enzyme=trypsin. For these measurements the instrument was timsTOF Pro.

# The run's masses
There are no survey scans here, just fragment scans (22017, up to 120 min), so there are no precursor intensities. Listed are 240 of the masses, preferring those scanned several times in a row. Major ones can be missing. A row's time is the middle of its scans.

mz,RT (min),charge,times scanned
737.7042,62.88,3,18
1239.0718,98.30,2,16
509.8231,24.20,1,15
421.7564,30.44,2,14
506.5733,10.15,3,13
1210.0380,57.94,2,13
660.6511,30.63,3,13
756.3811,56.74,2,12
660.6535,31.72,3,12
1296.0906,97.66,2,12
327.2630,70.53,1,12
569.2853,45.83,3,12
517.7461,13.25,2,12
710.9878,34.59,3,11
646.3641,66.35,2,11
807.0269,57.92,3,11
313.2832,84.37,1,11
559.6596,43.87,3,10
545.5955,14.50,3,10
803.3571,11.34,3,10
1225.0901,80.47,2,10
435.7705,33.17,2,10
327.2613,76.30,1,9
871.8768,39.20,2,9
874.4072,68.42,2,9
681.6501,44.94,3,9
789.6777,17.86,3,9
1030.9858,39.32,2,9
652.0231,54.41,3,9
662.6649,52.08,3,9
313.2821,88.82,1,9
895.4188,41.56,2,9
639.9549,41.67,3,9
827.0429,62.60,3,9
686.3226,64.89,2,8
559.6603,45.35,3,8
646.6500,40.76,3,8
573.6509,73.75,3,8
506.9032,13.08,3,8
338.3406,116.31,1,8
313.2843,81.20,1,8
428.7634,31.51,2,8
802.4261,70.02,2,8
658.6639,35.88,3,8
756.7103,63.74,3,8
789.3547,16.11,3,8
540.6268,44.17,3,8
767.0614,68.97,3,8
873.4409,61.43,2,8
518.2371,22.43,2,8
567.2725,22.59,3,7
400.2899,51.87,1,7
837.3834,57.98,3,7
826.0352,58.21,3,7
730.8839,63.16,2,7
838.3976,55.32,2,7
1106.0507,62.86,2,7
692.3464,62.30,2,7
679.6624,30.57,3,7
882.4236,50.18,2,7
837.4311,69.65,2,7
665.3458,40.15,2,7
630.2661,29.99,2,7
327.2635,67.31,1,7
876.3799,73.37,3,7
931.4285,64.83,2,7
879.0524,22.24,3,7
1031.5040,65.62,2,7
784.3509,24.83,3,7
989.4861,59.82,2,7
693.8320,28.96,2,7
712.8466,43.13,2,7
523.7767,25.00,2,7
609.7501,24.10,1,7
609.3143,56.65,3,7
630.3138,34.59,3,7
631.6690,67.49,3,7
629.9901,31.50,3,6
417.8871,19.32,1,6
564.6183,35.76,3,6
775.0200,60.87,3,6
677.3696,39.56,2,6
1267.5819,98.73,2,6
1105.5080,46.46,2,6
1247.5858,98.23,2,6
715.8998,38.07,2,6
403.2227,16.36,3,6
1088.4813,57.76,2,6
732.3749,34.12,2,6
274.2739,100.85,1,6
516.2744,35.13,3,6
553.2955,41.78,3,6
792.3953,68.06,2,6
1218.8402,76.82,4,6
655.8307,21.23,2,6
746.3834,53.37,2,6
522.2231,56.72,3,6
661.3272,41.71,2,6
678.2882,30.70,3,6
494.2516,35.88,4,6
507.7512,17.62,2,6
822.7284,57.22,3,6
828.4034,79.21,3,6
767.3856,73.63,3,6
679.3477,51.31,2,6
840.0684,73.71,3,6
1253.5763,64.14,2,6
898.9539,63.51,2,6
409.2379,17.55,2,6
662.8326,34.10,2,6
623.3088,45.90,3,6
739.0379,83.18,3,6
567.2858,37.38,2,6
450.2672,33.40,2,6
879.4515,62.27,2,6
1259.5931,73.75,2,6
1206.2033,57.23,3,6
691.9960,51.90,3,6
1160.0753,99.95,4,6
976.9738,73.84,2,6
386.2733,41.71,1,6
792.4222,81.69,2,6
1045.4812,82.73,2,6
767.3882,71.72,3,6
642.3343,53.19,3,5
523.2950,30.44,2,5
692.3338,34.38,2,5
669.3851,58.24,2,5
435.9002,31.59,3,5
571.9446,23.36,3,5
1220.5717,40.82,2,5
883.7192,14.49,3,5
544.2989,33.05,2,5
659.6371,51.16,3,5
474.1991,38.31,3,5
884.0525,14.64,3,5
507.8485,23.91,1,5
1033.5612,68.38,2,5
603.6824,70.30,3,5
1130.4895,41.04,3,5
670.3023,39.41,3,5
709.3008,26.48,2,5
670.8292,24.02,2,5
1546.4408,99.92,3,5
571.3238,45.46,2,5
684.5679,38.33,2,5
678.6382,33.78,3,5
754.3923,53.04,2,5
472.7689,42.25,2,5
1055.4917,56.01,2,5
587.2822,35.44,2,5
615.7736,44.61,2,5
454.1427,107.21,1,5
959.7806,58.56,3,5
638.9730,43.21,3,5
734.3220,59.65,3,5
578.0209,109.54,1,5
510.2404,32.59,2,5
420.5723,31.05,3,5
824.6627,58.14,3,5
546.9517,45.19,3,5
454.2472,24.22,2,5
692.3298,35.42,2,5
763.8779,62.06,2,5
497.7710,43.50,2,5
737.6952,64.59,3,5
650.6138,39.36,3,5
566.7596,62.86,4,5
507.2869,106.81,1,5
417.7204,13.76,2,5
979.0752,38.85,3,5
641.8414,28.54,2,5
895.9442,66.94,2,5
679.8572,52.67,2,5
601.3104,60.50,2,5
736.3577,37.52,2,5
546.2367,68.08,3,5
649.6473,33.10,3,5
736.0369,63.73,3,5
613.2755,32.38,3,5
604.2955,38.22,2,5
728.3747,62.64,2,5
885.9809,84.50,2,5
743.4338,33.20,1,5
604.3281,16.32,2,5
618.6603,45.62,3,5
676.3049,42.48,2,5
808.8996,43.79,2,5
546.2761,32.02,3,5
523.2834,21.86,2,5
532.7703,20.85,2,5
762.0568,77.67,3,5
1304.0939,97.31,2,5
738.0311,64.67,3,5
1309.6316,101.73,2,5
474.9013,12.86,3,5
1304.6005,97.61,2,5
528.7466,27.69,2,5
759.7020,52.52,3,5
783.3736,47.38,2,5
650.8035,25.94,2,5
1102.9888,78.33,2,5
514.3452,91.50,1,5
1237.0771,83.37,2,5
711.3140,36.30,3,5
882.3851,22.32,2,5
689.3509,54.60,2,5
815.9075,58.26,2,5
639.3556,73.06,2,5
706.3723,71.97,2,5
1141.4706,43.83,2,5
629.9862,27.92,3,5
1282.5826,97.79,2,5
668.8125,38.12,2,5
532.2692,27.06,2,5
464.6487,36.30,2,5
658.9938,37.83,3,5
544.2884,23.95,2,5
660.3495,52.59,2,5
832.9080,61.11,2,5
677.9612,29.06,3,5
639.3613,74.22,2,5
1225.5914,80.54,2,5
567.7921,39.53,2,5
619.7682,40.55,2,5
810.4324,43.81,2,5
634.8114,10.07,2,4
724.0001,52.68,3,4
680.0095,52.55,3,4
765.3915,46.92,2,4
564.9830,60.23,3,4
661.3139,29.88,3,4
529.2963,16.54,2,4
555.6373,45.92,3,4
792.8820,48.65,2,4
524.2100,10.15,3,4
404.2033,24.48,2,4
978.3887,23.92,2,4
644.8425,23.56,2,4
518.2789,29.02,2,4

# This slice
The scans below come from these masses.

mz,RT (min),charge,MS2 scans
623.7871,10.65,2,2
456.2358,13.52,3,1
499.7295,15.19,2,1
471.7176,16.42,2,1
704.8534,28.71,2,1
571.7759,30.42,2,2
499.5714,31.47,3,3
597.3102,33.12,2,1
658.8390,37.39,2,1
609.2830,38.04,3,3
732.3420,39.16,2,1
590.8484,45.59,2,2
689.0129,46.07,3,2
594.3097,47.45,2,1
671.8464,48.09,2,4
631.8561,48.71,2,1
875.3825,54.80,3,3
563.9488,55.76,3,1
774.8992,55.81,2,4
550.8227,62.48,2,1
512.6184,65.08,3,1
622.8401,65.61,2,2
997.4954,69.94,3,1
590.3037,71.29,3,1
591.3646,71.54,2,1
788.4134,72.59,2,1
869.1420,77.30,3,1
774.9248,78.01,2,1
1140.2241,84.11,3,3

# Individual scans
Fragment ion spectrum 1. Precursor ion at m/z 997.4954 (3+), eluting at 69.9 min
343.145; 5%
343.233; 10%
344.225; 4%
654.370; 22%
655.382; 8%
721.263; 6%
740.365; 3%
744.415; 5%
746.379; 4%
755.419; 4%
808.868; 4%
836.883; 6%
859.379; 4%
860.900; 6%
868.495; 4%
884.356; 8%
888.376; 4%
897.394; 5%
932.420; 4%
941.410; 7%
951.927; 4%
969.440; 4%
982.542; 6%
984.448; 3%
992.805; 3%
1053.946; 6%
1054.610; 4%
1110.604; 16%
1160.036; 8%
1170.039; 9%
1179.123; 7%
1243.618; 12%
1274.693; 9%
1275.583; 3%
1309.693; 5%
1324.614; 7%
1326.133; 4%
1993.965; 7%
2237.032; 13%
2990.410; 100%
Leading candidate: SGSGSEESSPRLEAELTYGANLTPDVPVK, probability 90%
Ions assigned:
343.145; 5% "?"
343.233; 10% "y3"
344.225; 4% "?"
654.370; 22% "y6"
655.382; 8% "?"
721.263; 6% "b8"
740.365; 3% "?"
744.415; 5% "y14²⁺"
746.379; 4% "?"
755.419; 4% "y7"
808.868; 4% "b16²⁺"
836.883; 6% "?"
859.379; 4% "b17²⁺"
860.900; 6% "?"
868.495; 4% "y8"
884.356; 8% "?"
888.376; 4% "?"
897.394; 5% "?"
932.420; 4% "b18-NH3²⁺"
941.410; 7% "?"
951.927; 4% "?"
969.440; 4% "b19²⁺"
982.542; 6% "y9"
984.448; 3% "?"
992.805; 3% "?"
1053.946; 6% "?"
1054.610; 4% "?"
1110.604; 16% "y11"
1160.036; 8% "b23-H2O²⁺"
1170.039; 9% "?"
1179.123; 7% "y22²⁺"
1243.618; 12% "y23²⁺"
1274.693; 9% "?"
1275.583; 3% "?"
1309.693; 5% "?"
1324.614; 7% "b26²⁺"
1326.133; 4% "?"
1993.965; 7% "?"
2237.032; 13% "?"
2990.410; 100% "?"

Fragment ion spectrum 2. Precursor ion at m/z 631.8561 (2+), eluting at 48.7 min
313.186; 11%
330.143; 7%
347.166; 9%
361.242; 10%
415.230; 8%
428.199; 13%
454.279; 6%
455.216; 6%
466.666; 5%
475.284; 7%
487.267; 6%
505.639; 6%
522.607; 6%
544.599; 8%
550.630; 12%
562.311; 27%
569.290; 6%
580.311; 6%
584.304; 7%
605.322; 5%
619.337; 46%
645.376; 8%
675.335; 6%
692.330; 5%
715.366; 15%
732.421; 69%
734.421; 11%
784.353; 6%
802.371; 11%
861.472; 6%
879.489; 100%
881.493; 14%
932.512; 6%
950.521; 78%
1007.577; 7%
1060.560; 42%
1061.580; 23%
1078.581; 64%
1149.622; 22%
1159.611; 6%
Leading candidate: LAQAFLGSNTLK, probability 99%
Ions assigned:
313.186; 11% "b3"
330.143; 7% "?"
347.166; 9% "int(QAF)"
361.242; 10% "y3"
415.230; 8% "?"
428.199; 13% "?"
454.279; 6% "?"
455.216; 6% "?"
466.666; 5% "?"
475.284; 7% "y4"
487.267; 6% "?"
505.639; 6% "?"
522.607; 6% "?"
544.599; 8% "?"
550.630; 12% "?"
562.311; 27% "y5"
569.290; 6% "?"
580.311; 6% "?"
584.304; 7% "?"
605.322; 5% "?"
619.337; 46% "y6"
645.376; 8% "?"
675.335; 6% "?"
692.330; 5% "?"
715.366; 15% "?"
732.421; 69% "y7"
734.421; 11% "?"
784.353; 6% "?"
802.371; 11% "?"
861.472; 6% "y8-H2O"
879.489; 100% "y8"
881.493; 14% "?"
932.512; 6% "y9-H2O"
950.521; 78% "y9"
1007.577; 7% "?"
1060.560; 42% "?"
1061.580; 23% "?"
1078.581; 64% "y10"
1149.622; 22% "y11"
1159.611; 6% "?"

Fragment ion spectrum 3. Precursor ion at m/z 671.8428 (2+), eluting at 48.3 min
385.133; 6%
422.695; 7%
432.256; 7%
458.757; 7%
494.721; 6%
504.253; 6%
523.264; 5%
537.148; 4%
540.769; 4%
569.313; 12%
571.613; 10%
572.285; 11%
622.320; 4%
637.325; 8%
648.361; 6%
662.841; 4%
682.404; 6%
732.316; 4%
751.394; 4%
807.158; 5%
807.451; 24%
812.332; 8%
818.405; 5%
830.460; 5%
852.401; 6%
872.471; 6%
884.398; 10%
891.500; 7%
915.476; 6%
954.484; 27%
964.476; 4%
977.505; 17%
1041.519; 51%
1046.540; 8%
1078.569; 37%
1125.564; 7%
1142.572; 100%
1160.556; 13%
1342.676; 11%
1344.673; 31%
Leading candidate: no peptide assigned

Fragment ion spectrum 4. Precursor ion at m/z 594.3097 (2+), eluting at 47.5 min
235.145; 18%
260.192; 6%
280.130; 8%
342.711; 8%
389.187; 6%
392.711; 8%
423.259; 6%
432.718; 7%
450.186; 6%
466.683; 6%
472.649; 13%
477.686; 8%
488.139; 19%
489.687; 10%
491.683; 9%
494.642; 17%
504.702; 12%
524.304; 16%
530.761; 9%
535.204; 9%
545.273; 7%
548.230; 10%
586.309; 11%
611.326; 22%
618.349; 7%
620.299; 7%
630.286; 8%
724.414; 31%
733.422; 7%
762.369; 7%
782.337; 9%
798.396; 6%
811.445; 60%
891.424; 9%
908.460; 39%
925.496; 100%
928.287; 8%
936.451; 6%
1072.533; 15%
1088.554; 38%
Leading candidate: VYNSISTYLK, probability 99%
Ions assigned:
235.145; 18% "a2"
260.192; 6% "y2"
280.130; 8% "?"
342.711; 8% "?"
389.187; 6% "?"
392.711; 8% "?"
423.259; 6% "y3"
432.718; 7% "?"
450.186; 6% "?"
466.683; 6% "?"
472.649; 13% "?"
477.686; 8% "?"
488.139; 19% "?"
489.687; 10% "?"
491.683; 9% "?"
494.642; 17% "?"
504.702; 12% "?"
524.304; 16% "y4"
530.761; 9% "?"
535.204; 9% "?"
545.273; 7% "?"
548.230; 10% "?"
586.309; 11% "?"
611.326; 22% "y5"
618.349; 7% "?"
620.299; 7% "?"
630.286; 8% "?"
724.414; 31% "y6"
733.422; 7% "?"
762.369; 7% "?"
782.337; 9% "?"
798.396; 6% "?"
811.445; 60% "y7"
891.424; 9% "?"
908.460; 39% "y8-NH3"
925.496; 100% "y8"
928.287; 8% "?"
936.451; 6% "?"
1072.533; 15% "?"
1088.554; 38% "y9"

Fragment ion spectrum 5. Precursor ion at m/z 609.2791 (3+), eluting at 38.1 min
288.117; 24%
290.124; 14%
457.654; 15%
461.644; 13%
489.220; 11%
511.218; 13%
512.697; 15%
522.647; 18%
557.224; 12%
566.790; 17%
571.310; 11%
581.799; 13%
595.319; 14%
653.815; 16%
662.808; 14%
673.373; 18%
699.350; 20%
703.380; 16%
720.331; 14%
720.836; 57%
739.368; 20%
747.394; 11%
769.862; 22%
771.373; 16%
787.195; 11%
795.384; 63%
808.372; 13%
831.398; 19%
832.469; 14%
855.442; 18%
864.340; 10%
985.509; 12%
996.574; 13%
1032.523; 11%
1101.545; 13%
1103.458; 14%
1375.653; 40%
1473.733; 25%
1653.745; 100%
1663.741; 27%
Leading candidate: TADVDAM[Oxidation]SFAQGGDRLR, probability 70%
Ions assigned:
288.117; 24% "b3"
290.124; 14% "?"
457.654; 15% "?"
461.644; 13% "?"
489.220; 11% "?"
511.218; 13% "?"
512.697; 15% "?"
522.647; 18% "?"
557.224; 12% "?"
566.790; 17% "?"
571.310; 11% "?"
581.799; 13% "?"
595.319; 14% "?"
653.815; 16% "y12-H2O²⁺"
662.808; 14% "y12²⁺"
673.373; 18% "y6"
699.350; 20% "?"
703.380; 16% "?"
720.331; 14% "y13²⁺"
720.836; 57% "?"
739.368; 20% "?"
747.394; 11% "?"
769.862; 22% "y14²⁺"
771.373; 16% "?"
787.195; 11% "?"
795.384; 63% "?"
808.372; 13% "?"
831.398; 19% "?"
832.469; 14% "?"
855.442; 18% "y8-NH3"
864.340; 10% "?"
985.509; 12% "?"
996.574; 13% "?"
1032.523; 11% "?"
1101.545; 13% "?"
1103.458; 14% "?"
1375.653; 40% "y13-CH4SO"
1473.733; 25% "?"
1653.745; 100% "y15"
1663.741; 27% "?"

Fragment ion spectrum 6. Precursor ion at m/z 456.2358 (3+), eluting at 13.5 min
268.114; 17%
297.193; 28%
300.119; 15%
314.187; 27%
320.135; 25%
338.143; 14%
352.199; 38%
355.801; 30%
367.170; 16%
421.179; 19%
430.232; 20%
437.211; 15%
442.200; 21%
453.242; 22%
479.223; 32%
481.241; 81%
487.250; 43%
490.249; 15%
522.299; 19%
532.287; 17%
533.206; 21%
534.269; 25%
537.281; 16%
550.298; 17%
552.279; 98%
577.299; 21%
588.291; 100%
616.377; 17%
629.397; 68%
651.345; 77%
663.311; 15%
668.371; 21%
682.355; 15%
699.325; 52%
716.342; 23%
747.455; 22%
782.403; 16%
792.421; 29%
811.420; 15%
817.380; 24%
Leading candidate: TIHEAVQTGDPAK, probability 99%
Ions assigned:
268.114; 17% "?"
297.193; 28% "y3-H2O"
300.119; 15% "?"
314.187; 27% "?"
320.135; 25% "?"
338.143; 14% "?"
352.199; 38% "b3"
355.801; 30% "?"
367.170; 16% "?"
421.179; 19% "?"
430.232; 20% "y4"
437.211; 15% "?"
442.200; 21% "?"
453.242; 22% "?"
479.223; 32% "?"
481.241; 81% "b4"
487.250; 43% "y5"
490.249; 15% "?"
522.299; 19% "?"
532.287; 17% "?"
533.206; 21% "?"
534.269; 25% "b5-H2O"
537.281; 16% "?"
550.298; 17% "?"
552.279; 98% "b5"
577.299; 21% "?"
588.291; 100% "y6"
616.377; 17% "?"
629.397; 68% "?"
651.345; 77% "b6"
663.311; 15% "?"
668.371; 21% "?"
682.355; 15% "?"
699.325; 52% "y7-NH3"
716.342; 23% "?"
747.455; 22% "?"
782.403; 16% "?"
792.421; 29% "?"
811.420; 15% "?"
817.380; 24% "?"

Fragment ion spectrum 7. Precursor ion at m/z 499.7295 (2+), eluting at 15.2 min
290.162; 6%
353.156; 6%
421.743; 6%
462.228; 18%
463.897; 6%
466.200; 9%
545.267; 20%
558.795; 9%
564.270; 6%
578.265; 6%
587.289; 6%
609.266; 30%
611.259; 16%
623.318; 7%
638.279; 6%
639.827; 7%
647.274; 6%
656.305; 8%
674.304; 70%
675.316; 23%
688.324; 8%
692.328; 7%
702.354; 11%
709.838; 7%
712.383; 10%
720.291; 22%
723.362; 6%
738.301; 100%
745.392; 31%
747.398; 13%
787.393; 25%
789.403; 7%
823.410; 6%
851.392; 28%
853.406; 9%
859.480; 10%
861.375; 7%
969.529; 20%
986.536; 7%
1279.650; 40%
Leading candidate: FIEM[Oxidation]TGER, probability 99%
Ions assigned:
290.162; 6% "?"
353.156; 6% "?"
421.743; 6% "?"
462.228; 18% "y4"
463.897; 6% "?"
466.200; 9% "?"
545.267; 20% "y5-CH4SO"
558.795; 9% "?"
564.270; 6% "?"
578.265; 6% "?"
587.289; 6% "?"
609.266; 30% "y5"
611.259; 16% "?"
623.318; 7% "?"
638.279; 6% "b5"
639.827; 7% "?"
647.274; 6% "?"
656.305; 8% "?"
674.304; 70% "y6-CH4SO"
675.316; 23% "?"
688.324; 8% "?"
692.328; 7% "?"
702.354; 11% "?"
709.838; 7% "?"
712.383; 10% "?"
720.291; 22% "y6-H2O"
723.362; 6% "?"
738.301; 100% "y6"
745.392; 31% "?"
747.398; 13% "?"
787.393; 25% "y7-CH4SO"
789.403; 7% "?"
823.410; 6% "?"
851.392; 28% "y7"
853.406; 9% "?"
859.480; 10% "?"
861.375; 7% "?"
969.529; 20% "?"
986.536; 7% "?"
1279.650; 40% "?"

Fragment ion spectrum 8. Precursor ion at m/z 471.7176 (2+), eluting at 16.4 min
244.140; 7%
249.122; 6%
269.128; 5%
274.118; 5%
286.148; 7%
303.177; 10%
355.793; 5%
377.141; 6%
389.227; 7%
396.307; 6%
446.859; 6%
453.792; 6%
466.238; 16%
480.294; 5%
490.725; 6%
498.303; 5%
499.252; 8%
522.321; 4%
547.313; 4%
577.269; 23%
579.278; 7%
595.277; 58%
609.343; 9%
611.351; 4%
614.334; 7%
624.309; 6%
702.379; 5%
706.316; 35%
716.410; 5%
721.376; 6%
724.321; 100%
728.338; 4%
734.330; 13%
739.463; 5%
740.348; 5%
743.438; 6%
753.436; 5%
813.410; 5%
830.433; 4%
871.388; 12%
Leading candidate: AFEEYQR, probability 99%
Ions assigned:
244.140; 7% "?"
249.122; 6% "?"
269.128; 5% "?"
274.118; 5% "?"
286.148; 7% "y2-NH3"
303.177; 10% "y2"
355.793; 5% "?"
377.141; 6% "?"
389.227; 7% "?"
396.307; 6% "?"
446.859; 6% "?"
453.792; 6% "?"
466.238; 16% "y3"
480.294; 5% "?"
490.725; 6% "?"
498.303; 5% "?"
499.252; 8% "?"
522.321; 4% "?"
547.313; 4% "?"
577.269; 23% "y4-H2O"
579.278; 7% "?"
595.277; 58% "y4"
609.343; 9% "?"
611.351; 4% "?"
614.334; 7% "?"
624.309; 6% "?"
702.379; 5% "?"
706.316; 35% "y5-H2O"
716.410; 5% "?"
721.376; 6% "?"
724.321; 100% "y5"
728.338; 4% "?"
734.330; 13% "?"
739.463; 5% "?"
740.348; 5% "?"
743.438; 6% "?"
753.436; 5% "?"
813.410; 5% "?"
830.433; 4% "?"
871.388; 12% "y6"

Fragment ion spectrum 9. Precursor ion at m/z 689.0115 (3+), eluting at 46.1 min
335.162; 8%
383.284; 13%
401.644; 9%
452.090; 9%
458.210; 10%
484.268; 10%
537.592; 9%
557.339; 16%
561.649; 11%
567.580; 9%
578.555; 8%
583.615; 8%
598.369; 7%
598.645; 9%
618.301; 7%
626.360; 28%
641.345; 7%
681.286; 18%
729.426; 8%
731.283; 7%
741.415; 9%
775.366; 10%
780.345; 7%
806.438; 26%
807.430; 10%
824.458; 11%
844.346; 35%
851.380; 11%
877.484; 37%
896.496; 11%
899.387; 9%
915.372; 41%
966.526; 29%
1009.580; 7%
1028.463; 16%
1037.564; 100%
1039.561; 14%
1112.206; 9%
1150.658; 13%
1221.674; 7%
Leading candidate: RIINEPTAAALAYGM[Oxidation]DQSK, probability 90%
Ions assigned:
335.162; 8% "?"
383.284; 13% "b3"
401.644; 9% "?"
452.090; 9% "?"
458.210; 10% "?"
484.268; 10% "?"
537.592; 9% "?"
557.339; 16% "?"
561.649; 11% "?"
567.580; 9% "?"
578.555; 8% "?"
583.615; 8% "?"
598.369; 7% "?"
598.645; 9% "?"
618.301; 7% "?"
626.360; 28% "b5"
641.345; 7% "?"
681.286; 18% "y6"
729.426; 8% "?"
731.283; 7% "?"
741.415; 9% "?"
775.366; 10% "?"
780.345; 7% "y7-CH4SO"
806.438; 26% "b7-H2O"
807.430; 10% "b7-NH3"
824.458; 11% "b7"
844.346; 35% "y7"
851.380; 11% "y8-CH4SO"
877.484; 37% "b8-H2O"
896.496; 11% "?"
899.387; 9% "?"
915.372; 41% "y8"
966.526; 29% "b9"
1009.580; 7% "a10"
1028.463; 16% "y9"
1037.564; 100% "b10"
1039.561; 14% "?"
1112.206; 9% "?"
1150.658; 13% "b11"
1221.674; 7% "b12"

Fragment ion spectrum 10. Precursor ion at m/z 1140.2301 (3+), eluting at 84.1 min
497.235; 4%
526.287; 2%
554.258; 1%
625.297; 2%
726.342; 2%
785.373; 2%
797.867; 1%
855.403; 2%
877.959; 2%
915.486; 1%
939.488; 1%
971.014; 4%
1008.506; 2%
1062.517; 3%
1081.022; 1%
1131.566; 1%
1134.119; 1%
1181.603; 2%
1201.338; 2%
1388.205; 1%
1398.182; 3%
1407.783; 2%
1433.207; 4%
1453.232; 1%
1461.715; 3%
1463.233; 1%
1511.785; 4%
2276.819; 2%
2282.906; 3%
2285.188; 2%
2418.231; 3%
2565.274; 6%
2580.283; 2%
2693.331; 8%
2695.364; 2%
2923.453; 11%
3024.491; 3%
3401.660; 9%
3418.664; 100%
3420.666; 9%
Leading candidate: YAYVGATGAFGTVLAGRVANPTDVVEGYGDVSNK, probability 60%
Ions assigned:
497.235; 4% "b4"
526.287; 2% "?"
554.258; 1% "b5"
625.297; 2% "b6"
726.342; 2% "b7"
785.373; 2% "?"
797.867; 1% "?"
855.403; 2% "?"
877.959; 2% "b18²⁺"
915.486; 1% "?"
939.488; 1% "?"
971.014; 4% "?"
1008.506; 2% "?"
1062.517; 3% "?"
1081.022; 1% "y21²⁺"
1131.566; 1% "?"
1134.119; 1% "?"
1181.603; 2% "?"
1201.338; 2% "?"
1388.205; 1% "?"
1398.182; 3% "?"
1407.783; 2% "?"
1433.207; 4% "y29²⁺"
1453.232; 1% "y30-NH3²⁺"
1461.715; 3% "y30²⁺"
1463.233; 1% "?"
1511.785; 4% "?"
2276.819; 2% "?"
2282.906; 3% "?"
2285.188; 2% "?"
2418.231; 3% "y24"
2565.274; 6% "y25"
2580.283; 2% "b26"
2693.331; 8% "y27"
2695.364; 2% "?"
2923.453; 11% "?"
3024.491; 3% "?"
3401.660; 9% "?"
3418.664; 100% "parent"
3420.666; 9% "?"

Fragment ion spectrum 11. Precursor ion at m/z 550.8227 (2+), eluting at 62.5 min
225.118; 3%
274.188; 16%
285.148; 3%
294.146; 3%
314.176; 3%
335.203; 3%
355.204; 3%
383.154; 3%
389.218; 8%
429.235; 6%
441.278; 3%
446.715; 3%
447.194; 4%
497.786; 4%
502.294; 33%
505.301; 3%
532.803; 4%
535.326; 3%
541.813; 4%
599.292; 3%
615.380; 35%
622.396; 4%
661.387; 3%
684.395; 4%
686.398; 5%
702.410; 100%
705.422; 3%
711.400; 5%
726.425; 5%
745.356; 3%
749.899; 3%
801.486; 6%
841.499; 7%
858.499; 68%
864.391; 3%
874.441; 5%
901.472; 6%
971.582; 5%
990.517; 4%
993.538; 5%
Leading candidate: ELGVSIIDVR, probability 99%
Ions assigned:
225.118; 3% "b2-H2O"
274.188; 16% "y2"
285.148; 3% "?"
294.146; 3% "?"
314.176; 3% "?"
335.203; 3% "?"
355.204; 3% "?"
383.154; 3% "?"
389.218; 8% "y3"
429.235; 6% "int(SIID)"
441.278; 3% "?"
446.715; 3% "?"
447.194; 4% "?"
497.786; 4% "?"
502.294; 33% "y4"
505.301; 3% "?"
532.803; 4% "?"
535.326; 3% "?"
541.813; 4% "parent-H2O²⁺"
599.292; 3% "?"
615.380; 35% "y5"
622.396; 4% "?"
661.387; 3% "?"
684.395; 4% "y6-H2O"
686.398; 5% "?"
702.410; 100% "y6"
705.422; 3% "?"
711.400; 5% "?"
726.425; 5% "?"
745.356; 3% "?"
749.899; 3% "?"
801.486; 6% "y7"
841.499; 7% "?"
858.499; 68% "y8"
864.391; 3% "?"
874.441; 5% "?"
901.472; 6% "?"
971.582; 5% "y9"
990.517; 4% "?"
993.538; 5% "?"

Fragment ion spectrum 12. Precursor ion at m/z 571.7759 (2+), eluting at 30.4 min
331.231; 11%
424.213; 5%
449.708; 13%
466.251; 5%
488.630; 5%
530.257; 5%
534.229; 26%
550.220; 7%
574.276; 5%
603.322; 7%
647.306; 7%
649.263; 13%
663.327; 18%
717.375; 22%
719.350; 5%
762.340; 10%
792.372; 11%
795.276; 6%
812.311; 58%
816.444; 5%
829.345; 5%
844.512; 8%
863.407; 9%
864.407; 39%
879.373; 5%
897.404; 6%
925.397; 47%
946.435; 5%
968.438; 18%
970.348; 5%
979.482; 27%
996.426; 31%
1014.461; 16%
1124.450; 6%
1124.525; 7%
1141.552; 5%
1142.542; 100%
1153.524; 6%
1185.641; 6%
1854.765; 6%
Leading candidate: YDDRFDLAK, probability 98%
Ions assigned:
331.231; 11% "y3"
424.213; 5% "y7-NH3²⁺"
449.708; 13% "?"
466.251; 5% "?"
488.630; 5% "?"
530.257; 5% "?"
534.229; 26% "int(DDRF)"
550.220; 7% "b4"
574.276; 5% "?"
603.322; 7% "?"
647.306; 7% "?"
649.263; 13% "?"
663.327; 18% "?"
717.375; 22% "?"
719.350; 5% "?"
762.340; 10% "?"
792.372; 11% "?"
795.276; 6% "?"
812.311; 58% "b6"
816.444; 5% "?"
829.345; 5% "?"
844.512; 8% "?"
863.407; 9% "?"
864.407; 39% "?"
879.373; 5% "?"
897.404; 6% "a7"
925.397; 47% "b7"
946.435; 5% "?"
968.438; 18% "a8"
970.348; 5% "?"
979.482; 27% "y8"
996.426; 31% "b8"
1014.461; 16% "?"
1124.450; 6% "?"
1124.525; 7% "?"
1141.552; 5% "?"
1142.542; 100% "parent"
1153.524; 6% "?"
1185.641; 6% "?"
1854.765; 6% "?"

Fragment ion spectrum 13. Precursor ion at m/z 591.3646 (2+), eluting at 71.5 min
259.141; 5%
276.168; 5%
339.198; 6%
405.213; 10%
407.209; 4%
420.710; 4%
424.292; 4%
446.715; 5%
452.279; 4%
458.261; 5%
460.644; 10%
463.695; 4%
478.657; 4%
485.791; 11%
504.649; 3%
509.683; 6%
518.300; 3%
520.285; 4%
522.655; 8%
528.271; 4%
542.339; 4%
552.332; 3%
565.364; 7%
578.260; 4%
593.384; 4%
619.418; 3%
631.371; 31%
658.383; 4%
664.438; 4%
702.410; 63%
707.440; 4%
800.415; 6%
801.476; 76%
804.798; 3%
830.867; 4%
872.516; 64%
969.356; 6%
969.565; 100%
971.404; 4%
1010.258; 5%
Leading candidate: VLPAVAILETR, probability 99%
Ions assigned:
259.141; 5% "y2-NH3"
276.168; 5% "y2"
339.198; 6% "?"
405.213; 10% "y3"
407.209; 4% "?"
420.710; 4% "?"
424.292; 4% "?"
446.715; 5% "?"
452.279; 4% "?"
458.261; 5% "?"
460.644; 10% "?"
463.695; 4% "?"
478.657; 4% "?"
485.791; 11% "?"
504.649; 3% "?"
509.683; 6% "?"
518.300; 3% "y4"
520.285; 4% "?"
522.655; 8% "?"
528.271; 4% "?"
542.339; 4% "?"
552.332; 3% "?"
565.364; 7% "int(PAVAIL)"
578.260; 4% "?"
593.384; 4% "?"
619.418; 3% "?"
631.371; 31% "y5"
658.383; 4% "?"
664.438; 4% "b7"
702.410; 63% "y6"
707.440; 4% "?"
800.415; 6% "?"
801.476; 76% "y7"
804.798; 3% "?"
830.867; 4% "?"
872.516; 64% "y8"
969.356; 6% "?"
969.565; 100% "y9"
971.404; 4% "?"
1010.258; 5% "?"

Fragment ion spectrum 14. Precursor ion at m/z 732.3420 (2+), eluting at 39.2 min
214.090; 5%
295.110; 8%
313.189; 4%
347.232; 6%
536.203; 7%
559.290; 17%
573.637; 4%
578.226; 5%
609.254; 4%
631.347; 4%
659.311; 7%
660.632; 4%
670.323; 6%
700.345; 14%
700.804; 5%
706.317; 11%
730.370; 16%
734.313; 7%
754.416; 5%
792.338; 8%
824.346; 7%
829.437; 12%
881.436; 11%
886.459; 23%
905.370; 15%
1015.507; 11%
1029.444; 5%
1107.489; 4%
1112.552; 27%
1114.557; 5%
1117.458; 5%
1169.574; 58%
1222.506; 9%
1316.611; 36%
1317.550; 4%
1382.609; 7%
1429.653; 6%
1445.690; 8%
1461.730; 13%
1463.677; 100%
Leading candidate: FM[Oxidation]GPEGVGNPDISK, probability 99%
Ions assigned:
214.090; 5% "?"
295.110; 8% "b2"
313.189; 4% "?"
347.232; 6% "?"
536.203; 7% "?"
559.290; 17% "?"
573.637; 4% "?"
578.226; 5% "b5"
609.254; 4% "?"
631.347; 4% "?"
659.311; 7% "?"
660.632; 4% "?"
670.323; 6% "?"
700.345; 14% "parent-CH4SO²⁺"
700.804; 5% "?"
706.317; 11% "a7"
730.370; 16% "y7"
734.313; 7% "b7"
754.416; 5% "?"
792.338; 8% "?"
824.346; 7% "?"
829.437; 12% "y8"
881.436; 11% "?"
886.459; 23% "y9"
905.370; 15% "b9"
1015.507; 11% "y10"
1029.444; 5% "?"
1107.489; 4% "?"
1112.552; 27% "y11"
1114.557; 5% "?"
1117.458; 5% "b11"
1169.574; 58% "y12"
1222.506; 9% "?"
1316.611; 36% "y13"
1317.550; 4% "?"
1382.609; 7% "?"
1429.653; 6% "?"
1445.690; 8% "?"
1461.730; 13% "?"
1463.677; 100% "parent"

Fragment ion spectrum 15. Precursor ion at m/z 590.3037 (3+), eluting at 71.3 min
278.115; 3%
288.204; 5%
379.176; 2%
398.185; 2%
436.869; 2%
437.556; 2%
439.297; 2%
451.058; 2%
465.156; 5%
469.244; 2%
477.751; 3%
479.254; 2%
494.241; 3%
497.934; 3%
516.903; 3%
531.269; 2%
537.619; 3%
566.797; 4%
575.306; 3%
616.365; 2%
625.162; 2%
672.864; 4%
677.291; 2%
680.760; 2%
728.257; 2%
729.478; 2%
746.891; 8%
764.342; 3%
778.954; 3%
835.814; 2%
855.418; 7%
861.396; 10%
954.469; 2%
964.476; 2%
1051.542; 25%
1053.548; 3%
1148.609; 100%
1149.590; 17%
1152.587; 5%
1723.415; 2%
Leading candidate: GGYFPVPPVDSLHDLR, probability 90%
Ions assigned:
278.115; 3% "b3"
288.204; 5% "y2"
379.176; 2% "?"
398.185; 2% "?"
436.869; 2% "?"
437.556; 2% "?"
439.297; 2% "?"
451.058; 2% "?"
465.156; 5% "?"
469.244; 2% "y8-NH3²⁺"
477.751; 3% "y8²⁺"
479.254; 2% "?"
494.241; 3% "?"
497.934; 3% "y13³⁺"
516.903; 3% "?"
531.269; 2% "?"
537.619; 3% "?"
566.797; 4% "?"
575.306; 3% "?"
616.365; 2% "?"
625.162; 2% "?"
672.864; 4% "y12²⁺"
677.291; 2% "?"
680.760; 2% "?"
728.257; 2% "?"
729.478; 2% "?"
746.891; 8% "?"
764.342; 3% "?"
778.954; 3% "?"
835.814; 2% "?"
855.418; 7% "y7"
861.396; 10% "?"
954.469; 2% "?"
964.476; 2% "?"
1051.542; 25% "y9"
1053.548; 3% "?"
1148.609; 100% "y10"
1149.590; 17% "?"
1152.587; 5% "?"
1723.415; 2% "?"

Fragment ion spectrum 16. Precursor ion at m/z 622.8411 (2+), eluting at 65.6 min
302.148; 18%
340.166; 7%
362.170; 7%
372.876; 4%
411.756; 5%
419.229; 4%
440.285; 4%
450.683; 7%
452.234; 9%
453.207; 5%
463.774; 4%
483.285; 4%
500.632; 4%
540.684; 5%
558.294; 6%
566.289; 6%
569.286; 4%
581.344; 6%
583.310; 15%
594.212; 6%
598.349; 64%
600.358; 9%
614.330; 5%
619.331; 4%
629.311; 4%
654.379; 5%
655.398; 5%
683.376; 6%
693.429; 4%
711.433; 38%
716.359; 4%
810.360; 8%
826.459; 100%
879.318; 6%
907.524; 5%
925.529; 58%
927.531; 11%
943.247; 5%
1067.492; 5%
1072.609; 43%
Leading candidate: ATFVDLPSGLPK, probability 90%
Ions assigned:
302.148; 18% "b3-H2O"
340.166; 7% "?"
362.170; 7% "int(FVD)"
372.876; 4% "?"
411.756; 5% "?"
419.229; 4% "b4"
440.285; 4% "?"
450.683; 7% "?"
452.234; 9% "?"
453.207; 5% "?"
463.774; 4% "?"
483.285; 4% "y5-H2O"
500.632; 4% "?"
540.684; 5% "?"
558.294; 6% "?"
566.289; 6% "?"
569.286; 4% "?"
581.344; 6% "?"
583.310; 15% "?"
594.212; 6% "?"
598.349; 64% "y6"
600.358; 9% "?"
614.330; 5% "parent-NH3²⁺"
619.331; 4% "?"
629.311; 4% "?"
654.379; 5% "?"
655.398; 5% "?"
683.376; 6% "?"
693.429; 4% "y7-H2O"
711.433; 38% "y7"
716.359; 4% "?"
810.360; 8% "?"
826.459; 100% "y8"
879.318; 6% "?"
907.524; 5% "y9-H2O"
925.529; 58% "y9"
927.531; 11% "?"
943.247; 5% "?"
1067.492; 5% "?"
1072.609; 43% "y10"

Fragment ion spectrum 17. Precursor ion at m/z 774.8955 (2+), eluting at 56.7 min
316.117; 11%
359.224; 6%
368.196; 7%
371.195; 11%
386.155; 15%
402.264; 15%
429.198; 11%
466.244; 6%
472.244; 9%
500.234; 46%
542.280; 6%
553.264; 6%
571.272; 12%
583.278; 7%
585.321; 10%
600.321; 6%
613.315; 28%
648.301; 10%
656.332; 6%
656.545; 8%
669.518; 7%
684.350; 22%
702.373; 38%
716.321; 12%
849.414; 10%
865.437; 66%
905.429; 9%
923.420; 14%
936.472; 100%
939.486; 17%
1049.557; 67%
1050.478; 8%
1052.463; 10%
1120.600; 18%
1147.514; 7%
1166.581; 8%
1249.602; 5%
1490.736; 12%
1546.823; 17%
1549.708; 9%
Leading candidate: ALDEAIAYGNEIAAK, probability 90%
Ions assigned:
316.117; 11% "?"
359.224; 6% "?"
368.196; 7% "?"
371.195; 11% "?"
386.155; 15% "?"
402.264; 15% "y4"
429.198; 11% "b4"
466.244; 6% "?"
472.244; 9% "?"
500.234; 46% "b5"
542.280; 6% "?"
553.264; 6% "?"
571.272; 12% "?"
583.278; 7% "?"
585.321; 10% "a6"
600.321; 6% "?"
613.315; 28% "b6"
648.301; 10% "?"
656.332; 6% "?"
656.545; 8% "?"
669.518; 7% "?"
684.350; 22% "b7"
702.373; 38% "y7"
716.321; 12% "?"
849.414; 10% "?"
865.437; 66% "y8"
905.429; 9% "?"
923.420; 14% "?"
936.472; 100% "y9"
939.486; 17% "?"
1049.557; 67% "y10"
1050.478; 8% "?"
1052.463; 10% "?"
1120.600; 18% "y11"
1147.514; 7% "b11"
1166.581; 8% "?"
1249.602; 5% "?"
1490.736; 12% "?"
1546.823; 17% "?"
1549.708; 9% "?"

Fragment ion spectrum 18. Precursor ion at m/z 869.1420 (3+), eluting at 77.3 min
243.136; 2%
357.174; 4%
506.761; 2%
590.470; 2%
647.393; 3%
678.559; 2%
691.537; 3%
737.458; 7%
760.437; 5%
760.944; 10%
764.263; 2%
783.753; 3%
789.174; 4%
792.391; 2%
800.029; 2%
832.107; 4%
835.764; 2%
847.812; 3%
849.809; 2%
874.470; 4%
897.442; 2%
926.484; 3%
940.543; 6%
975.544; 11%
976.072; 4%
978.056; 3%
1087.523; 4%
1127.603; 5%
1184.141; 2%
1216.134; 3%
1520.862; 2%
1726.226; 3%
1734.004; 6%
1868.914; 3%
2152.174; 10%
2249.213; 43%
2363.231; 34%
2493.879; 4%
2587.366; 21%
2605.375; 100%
Leading candidate: LENPSDAM[Oxidation]VLPEVISKEPLGPVVR, probability 90%
Ions assigned:
243.136; 2% "b2"
357.174; 4% "b3"
506.761; 2% "?"
590.470; 2% "?"
647.393; 3% "y12²⁺"
678.559; 2% "?"
691.537; 3% "?"
737.458; 7% "y7"
760.437; 5% "y14²⁺"
760.944; 10% "?"
764.263; 2% "?"
783.753; 3% "?"
789.174; 4% "?"
792.391; 2% "?"
800.029; 2% "?"
832.107; 4% "?"
835.764; 2% "?"
847.812; 3% "?"
849.809; 2% "?"
874.470; 4% "?"
897.442; 2% "?"
926.484; 3% "?"
940.543; 6% "?"
975.544; 11% "y18²⁺"
976.072; 4% "?"
978.056; 3% "?"
1087.523; 4% "?"
1127.603; 5% "?"
1184.141; 2% "?"
1216.134; 3% "b23²⁺"
1520.862; 2% "?"
1726.226; 3% "?"
1734.004; 6% "?"
1868.914; 3% "b17"
2152.174; 10% "y20"
2249.213; 43% "y21"
2363.231; 34% "y22"
2493.879; 4% "?"
2587.366; 21% "?"
2605.375; 100% "parent"

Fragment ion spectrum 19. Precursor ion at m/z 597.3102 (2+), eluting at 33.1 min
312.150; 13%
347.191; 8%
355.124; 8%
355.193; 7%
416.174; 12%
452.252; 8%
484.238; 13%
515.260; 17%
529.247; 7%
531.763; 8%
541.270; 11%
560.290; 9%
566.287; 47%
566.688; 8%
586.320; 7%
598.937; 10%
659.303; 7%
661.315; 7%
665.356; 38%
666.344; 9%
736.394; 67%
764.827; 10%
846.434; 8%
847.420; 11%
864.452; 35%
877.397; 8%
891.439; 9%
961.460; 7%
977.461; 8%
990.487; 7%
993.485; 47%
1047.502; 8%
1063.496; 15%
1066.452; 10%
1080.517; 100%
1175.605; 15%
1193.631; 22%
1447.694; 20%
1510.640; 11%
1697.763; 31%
Leading candidate: ISEQAVNFTGK, probability 99%
Ions assigned:
312.150; 13% "b3-H2O"
347.191; 8% "?"
355.124; 8% "?"
355.193; 7% "?"
416.174; 12% "int(SEQA)"
452.252; 8% "y4"
484.238; 13% "?"
515.260; 17% "?"
529.247; 7% "b5"
531.763; 8% "y10-H2O²⁺"
541.270; 11% "?"
560.290; 9% "?"
566.287; 47% "y5"
566.688; 8% "?"
586.320; 7% "?"
598.937; 10% "?"
659.303; 7% "?"
661.315; 7% "?"
665.356; 38% "y6"
666.344; 9% "?"
736.394; 67% "y7"
764.827; 10% "?"
846.434; 8% "y8-H2O"
847.420; 11% "y8-NH3"
864.452; 35% "y8"
877.397; 8% "?"
891.439; 9% "?"
961.460; 7% "?"
977.461; 8% "?"
990.487; 7% "b9"
993.485; 47% "y9"
1047.502; 8% "b10"
1063.496; 15% "y10-NH3"
1066.452; 10% "?"
1080.517; 100% "y10"
1175.605; 15% "?"
1193.631; 22% "?"
1447.694; 20% "?"
1510.640; 11% "?"
1697.763; 31% "?"

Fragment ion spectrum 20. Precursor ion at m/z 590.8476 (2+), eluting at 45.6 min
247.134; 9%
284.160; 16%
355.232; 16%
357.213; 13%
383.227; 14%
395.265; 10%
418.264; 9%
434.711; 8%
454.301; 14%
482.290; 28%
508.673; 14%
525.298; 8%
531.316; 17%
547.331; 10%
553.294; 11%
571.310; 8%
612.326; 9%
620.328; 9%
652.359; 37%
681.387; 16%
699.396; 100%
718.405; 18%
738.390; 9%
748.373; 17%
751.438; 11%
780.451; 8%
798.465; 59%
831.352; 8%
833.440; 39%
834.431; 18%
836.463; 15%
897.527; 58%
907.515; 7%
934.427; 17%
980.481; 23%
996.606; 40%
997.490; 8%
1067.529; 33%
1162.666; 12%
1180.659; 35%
Leading candidate: SPVVVPAGVEVK, probability 99%
Ions assigned:
247.134; 9% "?"
284.160; 16% "b3"
355.232; 16% "a4"
357.213; 13% "y3-H2O"
383.227; 14% "b4"
395.265; 10% "int(PVVV)"
418.264; 9% "?"
434.711; 8% "?"
454.301; 14% "a5"
482.290; 28% "b5"
508.673; 14% "?"
525.298; 8% "?"
531.316; 17% "y5"
547.331; 10% "y11²⁺"
553.294; 11% "int(PAGVEV)"
571.310; 8% "?"
612.326; 9% "?"
620.328; 9% "?"
652.359; 37% "?"
681.387; 16% "y7-H2O"
699.396; 100% "y7"
718.405; 18% "?"
738.390; 9% "?"
748.373; 17% "?"
751.438; 11% "?"
780.451; 8% "y8-H2O"
798.465; 59% "y8"
831.352; 8% "?"
833.440; 39% "?"
834.431; 18% "?"
836.463; 15% "?"
897.527; 58% "y9"
907.515; 7% "?"
934.427; 17% "?"
980.481; 23% "?"
996.606; 40% "y10"
997.490; 8% "?"
1067.529; 33% "?"
1162.666; 12% "?"
1180.659; 35% "?"

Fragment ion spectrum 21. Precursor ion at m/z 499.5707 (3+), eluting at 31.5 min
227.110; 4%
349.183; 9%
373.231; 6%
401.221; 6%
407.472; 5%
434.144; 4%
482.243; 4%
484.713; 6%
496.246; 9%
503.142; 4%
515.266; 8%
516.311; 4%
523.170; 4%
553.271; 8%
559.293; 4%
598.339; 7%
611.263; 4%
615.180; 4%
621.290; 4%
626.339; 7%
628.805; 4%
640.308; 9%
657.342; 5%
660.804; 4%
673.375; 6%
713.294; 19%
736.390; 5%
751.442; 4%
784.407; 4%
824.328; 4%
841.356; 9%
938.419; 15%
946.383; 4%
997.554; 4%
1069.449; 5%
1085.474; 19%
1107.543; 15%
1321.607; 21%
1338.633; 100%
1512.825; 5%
Leading candidate: GTPRFPQC[Carbamidomethyl]GFSSR, probability 99%
Ions assigned:
227.110; 4% "?"
349.183; 9% "y3"
373.231; 6% "?"
401.221; 6% "?"
407.472; 5% "?"
434.144; 4% "?"
482.243; 4% "?"
484.713; 6% "?"
496.246; 9% "y4"
503.142; 4% "?"
515.266; 8% "?"
516.311; 4% "?"
523.170; 4% "?"
553.271; 8% "y5"
559.293; 4% "b5"
598.339; 7% "?"
611.263; 4% "?"
615.180; 4% "?"
621.290; 4% "y10²⁺"
626.339; 7% "int(PRFPQ)"
628.805; 4% "?"
640.308; 9% "?"
657.342; 5% "?"
660.804; 4% "y11-H2O²⁺"
673.375; 6% "?"
713.294; 19% "y6"
736.390; 5% "?"
751.442; 4% "?"
784.407; 4% "b7"
824.328; 4% "y7-NH3"
841.356; 9% "y7"
938.419; 15% "y8"
946.383; 4% "?"
997.554; 4% "?"
1069.449; 5% "?"
1085.474; 19% "y9"
1107.543; 15% "?"
1321.607; 21% "y11-NH3"
1338.633; 100% "y11"
1512.825; 5% "?"

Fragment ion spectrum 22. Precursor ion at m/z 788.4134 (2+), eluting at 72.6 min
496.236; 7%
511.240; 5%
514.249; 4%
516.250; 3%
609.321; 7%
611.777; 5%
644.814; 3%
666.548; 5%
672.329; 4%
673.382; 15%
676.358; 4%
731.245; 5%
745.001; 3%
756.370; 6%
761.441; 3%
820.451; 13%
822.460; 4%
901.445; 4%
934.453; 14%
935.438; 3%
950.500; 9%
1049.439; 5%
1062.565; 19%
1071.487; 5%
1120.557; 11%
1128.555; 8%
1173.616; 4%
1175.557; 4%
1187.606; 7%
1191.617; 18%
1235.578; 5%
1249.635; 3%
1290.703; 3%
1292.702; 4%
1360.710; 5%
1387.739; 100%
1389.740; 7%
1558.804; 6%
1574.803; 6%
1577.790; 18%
Leading candidate: STPVELEFGQVEKI, probability 99%
Ions assigned:
496.236; 7% "b5-H2O"
511.240; 5% "?"
514.249; 4% "b5"
516.250; 3% "?"
609.321; 7% "b6-H2O"
611.777; 5% "?"
644.814; 3% "?"
666.548; 5% "?"
672.329; 4% "?"
673.382; 15% "y6"
676.358; 4% "?"
731.245; 5% "?"
745.001; 3% "?"
756.370; 6% "b7"
761.441; 3% "?"
820.451; 13% "y7"
822.460; 4% "?"
901.445; 4% "?"
934.453; 14% "?"
935.438; 3% "?"
950.500; 9% "?"
1049.439; 5% "?"
1062.565; 19% "y9"
1071.487; 5% "b10-NH3"
1120.557; 11% "?"
1128.555; 8% "?"
1173.616; 4% "y10-H2O"
1175.557; 4% "?"
1187.606; 7% "b11"
1191.617; 18% "y10"
1235.578; 5% "?"
1249.635; 3% "?"
1290.703; 3% "y11"
1292.702; 4% "?"
1360.710; 5% "?"
1387.739; 100% "y12"
1389.740; 7% "?"
1558.804; 6% "?"
1574.803; 6% "?"
1577.790; 18% "?"

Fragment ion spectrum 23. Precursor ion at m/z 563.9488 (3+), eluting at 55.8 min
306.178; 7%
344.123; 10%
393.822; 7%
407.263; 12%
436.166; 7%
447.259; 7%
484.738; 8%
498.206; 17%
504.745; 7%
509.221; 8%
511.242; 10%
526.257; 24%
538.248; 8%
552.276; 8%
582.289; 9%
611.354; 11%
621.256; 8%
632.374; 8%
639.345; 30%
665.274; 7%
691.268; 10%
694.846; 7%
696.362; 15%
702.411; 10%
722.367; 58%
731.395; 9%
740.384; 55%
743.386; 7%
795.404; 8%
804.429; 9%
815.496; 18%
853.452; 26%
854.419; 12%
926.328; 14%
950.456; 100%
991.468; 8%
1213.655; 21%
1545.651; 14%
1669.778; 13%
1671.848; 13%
Leading candidate: KPGQDLTPMDAEFLK, probability 90%
Ions assigned:
306.178; 7% "?"
344.123; 10% "int(PMD)"
393.822; 7% "?"
407.263; 12% "y3"
436.166; 7% "?"
447.259; 7% "?"
484.738; 8% "b9²⁺"
498.206; 17% "?"
504.745; 7% "?"
509.221; 8% "b5-NH3"
511.242; 10% "?"
526.257; 24% "b5"
538.248; 8% "?"
552.276; 8% "?"
582.289; 9% "?"
611.354; 11% "?"
621.256; 8% "?"
632.374; 8% "?"
639.345; 30% "b6"
665.274; 7% "?"
691.268; 10% "int(PMDAEF)"
694.846; 7% "?"
696.362; 15% "?"
702.411; 10% "?"
722.367; 58% "y6"
731.395; 9% "?"
740.384; 55% "b7"
743.386; 7% "?"
795.404; 8% "?"
804.429; 9% "?"
815.496; 18% "?"
853.452; 26% "?"
854.419; 12% "?"
926.328; 14% "?"
950.456; 100% "y8"
991.468; 8% "?"
1213.655; 21% "?"
1545.651; 14% "?"
1669.778; 13% "?"
1671.848; 13% "?"

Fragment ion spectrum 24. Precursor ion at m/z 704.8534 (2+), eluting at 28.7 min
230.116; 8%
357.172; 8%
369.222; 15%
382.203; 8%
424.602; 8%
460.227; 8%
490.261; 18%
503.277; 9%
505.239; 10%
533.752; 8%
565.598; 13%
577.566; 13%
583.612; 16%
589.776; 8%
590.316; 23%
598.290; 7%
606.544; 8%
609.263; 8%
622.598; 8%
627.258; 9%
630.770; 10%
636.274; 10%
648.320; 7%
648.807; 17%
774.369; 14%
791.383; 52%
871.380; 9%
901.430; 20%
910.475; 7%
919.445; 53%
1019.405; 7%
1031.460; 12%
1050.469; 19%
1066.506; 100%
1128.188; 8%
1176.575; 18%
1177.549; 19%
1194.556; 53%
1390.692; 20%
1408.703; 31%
Leading candidate: ITQFQSNSGADLK, probability 99%
Ions assigned:
230.116; 8% "?"
357.172; 8% "int(GADL)"
369.222; 15% "?"
382.203; 8% "?"
424.602; 8% "?"
460.227; 8% "y9²⁺"
490.261; 18% "b4"
503.277; 9% "y5"
505.239; 10% "int(TQFQ)"
533.752; 8% "y10²⁺"
565.598; 13% "?"
577.566; 13% "?"
583.612; 16% "?"
589.776; 8% "?"
590.316; 23% "y6"
598.290; 7% "?"
606.544; 8% "?"
609.263; 8% "?"
622.598; 8% "?"
627.258; 9% "?"
630.770; 10% "?"
636.274; 10% "?"
648.320; 7% "y12²⁺"
648.807; 17% "?"
774.369; 14% "y8-NH3"
791.383; 52% "y8"
871.380; 9% "?"
901.430; 20% "y9-H2O"
910.475; 7% "?"
919.445; 53% "y9"
1019.405; 7% "?"
1031.460; 12% "?"
1050.469; 19% "?"
1066.506; 100% "y10"
1128.188; 8% "?"
1176.575; 18% "y11-H2O"
1177.549; 19% "y11-NH3"
1194.556; 53% "y11"
1390.692; 20% "?"
1408.703; 31% "parent"

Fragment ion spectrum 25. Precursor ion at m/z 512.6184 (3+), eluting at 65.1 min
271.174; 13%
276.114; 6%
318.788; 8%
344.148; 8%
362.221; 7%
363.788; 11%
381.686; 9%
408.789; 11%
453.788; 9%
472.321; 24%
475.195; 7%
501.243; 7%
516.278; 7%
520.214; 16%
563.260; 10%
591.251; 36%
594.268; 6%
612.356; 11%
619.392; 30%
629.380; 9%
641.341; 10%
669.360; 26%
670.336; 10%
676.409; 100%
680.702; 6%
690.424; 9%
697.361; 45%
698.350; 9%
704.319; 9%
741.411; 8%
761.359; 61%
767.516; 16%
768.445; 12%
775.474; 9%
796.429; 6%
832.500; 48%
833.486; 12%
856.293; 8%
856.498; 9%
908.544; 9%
Leading candidate: no confident match

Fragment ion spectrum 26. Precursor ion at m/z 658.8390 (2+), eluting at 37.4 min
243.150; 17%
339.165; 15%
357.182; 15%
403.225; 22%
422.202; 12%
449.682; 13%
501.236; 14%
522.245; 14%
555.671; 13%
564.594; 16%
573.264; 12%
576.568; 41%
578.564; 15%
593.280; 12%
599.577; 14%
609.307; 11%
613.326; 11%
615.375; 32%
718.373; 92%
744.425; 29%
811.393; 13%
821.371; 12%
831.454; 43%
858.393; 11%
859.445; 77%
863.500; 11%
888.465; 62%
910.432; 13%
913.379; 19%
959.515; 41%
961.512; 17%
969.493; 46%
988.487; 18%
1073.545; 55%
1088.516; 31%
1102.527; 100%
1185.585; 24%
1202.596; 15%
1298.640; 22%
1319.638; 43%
Leading candidate: TLNEDEINAAVK, probability 90%
Ions assigned:
243.150; 17% "?"
339.165; 15% "?"
357.182; 15% "?"
403.225; 22% "?"
422.202; 12% "?"
449.682; 13% "?"
501.236; 14% "?"
522.245; 14% "?"
555.671; 13% "?"
564.594; 16% "?"
573.264; 12% "?"
576.568; 41% "?"
578.564; 15% "?"
593.280; 12% "?"
599.577; 14% "?"
609.307; 11% "?"
613.326; 11% "?"
615.375; 32% "y6"
718.373; 92% "?"
744.425; 29% "y7"
811.393; 13% "?"
821.371; 12% "?"
831.454; 43% "?"
858.393; 11% "?"
859.445; 77% "y8"
863.500; 11% "?"
888.465; 62% "?"
910.432; 13% "?"
913.379; 19% "?"
959.515; 41% "?"
961.512; 17% "?"
969.493; 46% "?"
988.487; 18% "y9"
1073.545; 55% "?"
1088.516; 31% "?"
1102.527; 100% "y10"
1185.585; 24% "?"
1202.596; 15% "?"
1298.640; 22% "?"
1319.638; 43% "?"

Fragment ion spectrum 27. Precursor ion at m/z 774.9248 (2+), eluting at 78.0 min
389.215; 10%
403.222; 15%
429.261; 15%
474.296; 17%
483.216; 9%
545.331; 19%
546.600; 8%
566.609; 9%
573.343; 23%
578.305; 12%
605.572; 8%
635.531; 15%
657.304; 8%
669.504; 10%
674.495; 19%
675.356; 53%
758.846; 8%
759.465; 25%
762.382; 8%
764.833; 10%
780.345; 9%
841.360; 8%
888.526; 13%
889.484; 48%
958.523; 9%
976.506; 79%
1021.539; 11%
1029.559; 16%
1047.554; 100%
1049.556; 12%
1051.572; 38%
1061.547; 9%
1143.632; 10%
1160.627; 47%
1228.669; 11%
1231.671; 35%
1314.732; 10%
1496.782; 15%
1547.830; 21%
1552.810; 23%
Leading candidate: FAVALASLTPQQFR, probability 99%
Ions assigned:
389.215; 10% "b4"
403.222; 15% "?"
429.261; 15% "?"
474.296; 17% "?"
483.216; 9% "?"
545.331; 19% "?"
546.600; 8% "?"
566.609; 9% "?"
573.343; 23% "b6"
578.305; 12% "y4"
605.572; 8% "?"
635.531; 15% "?"
657.304; 8% "?"
669.504; 10% "?"
674.495; 19% "?"
675.356; 53% "y5"
758.846; 8% "?"
759.465; 25% "?"
762.382; 8% "?"
764.833; 10% "?"
780.345; 9% "?"
841.360; 8% "?"
888.526; 13% "?"
889.484; 48% "y7"
958.523; 9% "y8-H2O"
976.506; 79% "y8"
1021.539; 11% "?"
1029.559; 16% "y9-H2O"
1047.554; 100% "y9"
1049.556; 12% "?"
1051.572; 38% "?"
1061.547; 9% "?"
1143.632; 10% "y10-NH3"
1160.627; 47% "y10"
1228.669; 11% "?"
1231.671; 35% "y11"
1314.732; 10% "?"
1496.782; 15% "?"
1547.830; 21% "?"
1552.810; 23% "?"

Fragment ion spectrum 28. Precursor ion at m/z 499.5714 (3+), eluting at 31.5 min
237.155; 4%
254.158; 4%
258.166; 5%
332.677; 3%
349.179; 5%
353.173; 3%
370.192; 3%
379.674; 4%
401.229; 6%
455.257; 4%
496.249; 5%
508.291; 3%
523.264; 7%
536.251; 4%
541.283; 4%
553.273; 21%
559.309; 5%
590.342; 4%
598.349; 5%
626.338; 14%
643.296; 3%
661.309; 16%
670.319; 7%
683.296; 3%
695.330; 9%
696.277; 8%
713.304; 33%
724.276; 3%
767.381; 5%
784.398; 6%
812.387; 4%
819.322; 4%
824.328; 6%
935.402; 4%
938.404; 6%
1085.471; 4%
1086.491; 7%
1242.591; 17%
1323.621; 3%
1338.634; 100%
Same precursor as scan 21 and at about the same time. The peaks in common include scan 21's b7, y3, y4, y5, y6, y8, y9 and y11.
Leading candidate: GTPRFPQC[Carbamidomethyl]GFSSR, probability 99%
Ions assigned:
237.155; 4% "?"
254.158; 4% "int(PR)"
258.166; 5% "?"
332.677; 3% "?"
349.179; 5% "y3"
353.173; 3% "?"
370.192; 3% "?"
379.674; 4% "?"
401.229; 6% "int(PRF)"
455.257; 4% "?"
496.249; 5% "y4"
508.291; 3% "?"
523.264; 7% "?"
536.251; 4% "y5-NH3"
541.283; 4% "b5-H2O"
553.273; 21% "y5"
559.309; 5% "b5"
590.342; 4% "?"
598.349; 5% "?"
626.338; 14% "int(PRFPQ)"
643.296; 3% "?"
661.309; 16% "y11-NH3²⁺"
670.319; 7% "?"
683.296; 3% "?"
695.330; 9% "?"
696.277; 8% "y6-NH3"
713.304; 33% "y6"
724.276; 3% "?"
767.381; 5% "b7-NH3"
784.398; 6% "b7"
812.387; 4% "?"
819.322; 4% "?"
824.328; 6% "y7-NH3"
935.402; 4% "?"
938.404; 6% "y8"
1085.471; 4% "y9"
1086.491; 7% "?"
1242.591; 17% "?"
1323.621; 3% "?"
1338.634; 100% "y11"

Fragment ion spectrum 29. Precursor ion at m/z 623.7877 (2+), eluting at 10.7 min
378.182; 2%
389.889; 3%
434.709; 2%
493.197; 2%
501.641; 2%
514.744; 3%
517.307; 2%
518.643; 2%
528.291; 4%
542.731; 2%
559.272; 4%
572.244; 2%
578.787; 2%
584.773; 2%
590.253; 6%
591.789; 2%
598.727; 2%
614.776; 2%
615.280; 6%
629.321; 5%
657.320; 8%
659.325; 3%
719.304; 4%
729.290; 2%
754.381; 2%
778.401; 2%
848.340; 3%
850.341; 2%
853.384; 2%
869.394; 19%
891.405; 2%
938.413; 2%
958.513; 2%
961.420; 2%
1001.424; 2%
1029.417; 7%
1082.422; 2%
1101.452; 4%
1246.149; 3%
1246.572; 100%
Leading candidate: ERIEEPDC[Carbamidomethyl]AK, probability 99%
Ions assigned:
378.182; 2% "y3"
389.889; 3% "?"
434.709; 2% "?"
493.197; 2% "?"
501.641; 2% "?"
514.744; 3% "?"
517.307; 2% "?"
518.643; 2% "?"
528.291; 4% "?"
542.731; 2% "?"
559.272; 4% "y9²⁺"
572.244; 2% "y5-H2O"
578.787; 2% "?"
584.773; 2% "?"
590.253; 6% "y5"
591.789; 2% "?"
598.727; 2% "?"
614.776; 2% "parent-H2O²⁺"
615.280; 6% "parent-NH3²⁺"
629.321; 5% "a5"
657.320; 8% "b5"
659.325; 3% "?"
719.304; 4% "y6"
729.290; 2% "?"
754.381; 2% "b6"
778.401; 2% "?"
848.340; 3% "y7"
850.341; 2% "?"
853.384; 2% "?"
869.394; 19% "b7"
891.405; 2% "?"
938.413; 2% "?"
958.513; 2% "?"
961.420; 2% "y8"
1001.424; 2% "?"
1029.417; 7% "b8"
1082.422; 2% "?"
1101.452; 4% "?"
1246.149; 3% "?"
1246.572; 100% "parent"

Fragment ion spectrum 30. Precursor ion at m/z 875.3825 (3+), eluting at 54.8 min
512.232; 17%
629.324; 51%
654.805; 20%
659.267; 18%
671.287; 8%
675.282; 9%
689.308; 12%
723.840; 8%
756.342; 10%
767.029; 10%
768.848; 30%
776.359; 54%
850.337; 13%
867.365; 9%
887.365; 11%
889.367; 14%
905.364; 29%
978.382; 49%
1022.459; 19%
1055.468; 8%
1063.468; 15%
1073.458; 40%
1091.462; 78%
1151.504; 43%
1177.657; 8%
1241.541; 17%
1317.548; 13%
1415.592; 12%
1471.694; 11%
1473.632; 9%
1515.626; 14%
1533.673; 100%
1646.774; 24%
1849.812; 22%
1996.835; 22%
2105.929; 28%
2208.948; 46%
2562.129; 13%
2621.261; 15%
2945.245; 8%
Leading candidate: TTDVTGNC[Carbamidomethyl]ELPEGVEM[Oxidation]VM[Oxidation]PGDNVK, probability 90%
Ions assigned:
512.232; 17% "int(PEGVE)"
629.324; 51% "y6"
654.805; 20% "?"
659.267; 18% "int(PEGVEM[Oxidation])"
671.287; 8% "?"
675.282; 9% "?"
689.308; 12% "b7"
723.840; 8% "?"
756.342; 10% "?"
767.029; 10% "?"
768.848; 30% "?"
776.359; 54% "y7"
850.337; 13% "?"
867.365; 9% "?"
887.365; 11% "?"
889.367; 14% "?"
905.364; 29% "?"
978.382; 49% "b9"
1022.459; 19% "y9"
1055.468; 8% "?"
1063.468; 15% "a10"
1073.458; 40% "b10-H2O"
1091.462; 78% "b10"
1151.504; 43% "y10"
1177.657; 8% "?"
1241.541; 17% "?"
1317.548; 13% "b12"
1415.592; 12% "?"
1471.694; 11% "?"
1473.632; 9% "b14"
1515.626; 14% "?"
1533.673; 100% "y14"
1646.774; 24% "y15"
1849.812; 22% "?"
1996.835; 22% "?"
2105.929; 28% "?"
2208.948; 46% "?"
2562.129; 13% "?"
2621.261; 15% "?"
2945.245; 8% "?"

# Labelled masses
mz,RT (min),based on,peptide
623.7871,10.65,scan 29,ERIEEPDC[Carbamidomethyl]AK
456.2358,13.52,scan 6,TIHEAVQTGDPAK
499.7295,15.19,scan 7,FIEM[Oxidation]TGER
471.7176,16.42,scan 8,AFEEYQR
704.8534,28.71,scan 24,ITQFQSNSGADLK
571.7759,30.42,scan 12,YDDRFDLAK
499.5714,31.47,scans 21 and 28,GTPRFPQC[Carbamidomethyl]GFSSR
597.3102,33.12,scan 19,ISEQAVNFTGK
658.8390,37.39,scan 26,TLNEDEINAAVK
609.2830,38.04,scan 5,TADVDAM[Oxidation]SFAQGGDRLR (uncertain)
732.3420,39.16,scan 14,FM[Oxidation]GPEGVGNPDISK
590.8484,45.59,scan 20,SPVVVPAGVEVK
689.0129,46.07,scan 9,RIINEPTAAALAYGM[Oxidation]DQSK
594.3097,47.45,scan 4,VYNSISTYLK
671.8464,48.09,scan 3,unknown
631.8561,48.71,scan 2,LAQAFLGSNTLK
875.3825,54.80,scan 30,TTDVTGNC[Carbamidomethyl]ELPEGVEM[Oxidation]VM[Oxidation]PGDNVK
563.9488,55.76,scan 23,KPGQDLTPMDAEFLK
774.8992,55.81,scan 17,ALDEAIAYGNEIAAK
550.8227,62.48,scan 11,ELGVSIIDVR
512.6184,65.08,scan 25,unknown
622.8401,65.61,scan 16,ATFVDLPSGLPK
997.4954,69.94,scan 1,SGSGSEESSPRLEAELTYGANLTPDVPVK
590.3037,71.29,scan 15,GGYFPVPPVDSLHDLR
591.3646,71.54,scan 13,VLPAVAILETR
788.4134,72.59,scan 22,STPVELEFGQVEKI
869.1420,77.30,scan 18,LENPSDAM[Oxidation]VLPEVISKEPLGPVVR
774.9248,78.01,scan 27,FAVALASLTPQQFR
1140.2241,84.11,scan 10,YAYVGATGAFGTVLAGRVANPTDVVEGYGDVSNK (uncertain)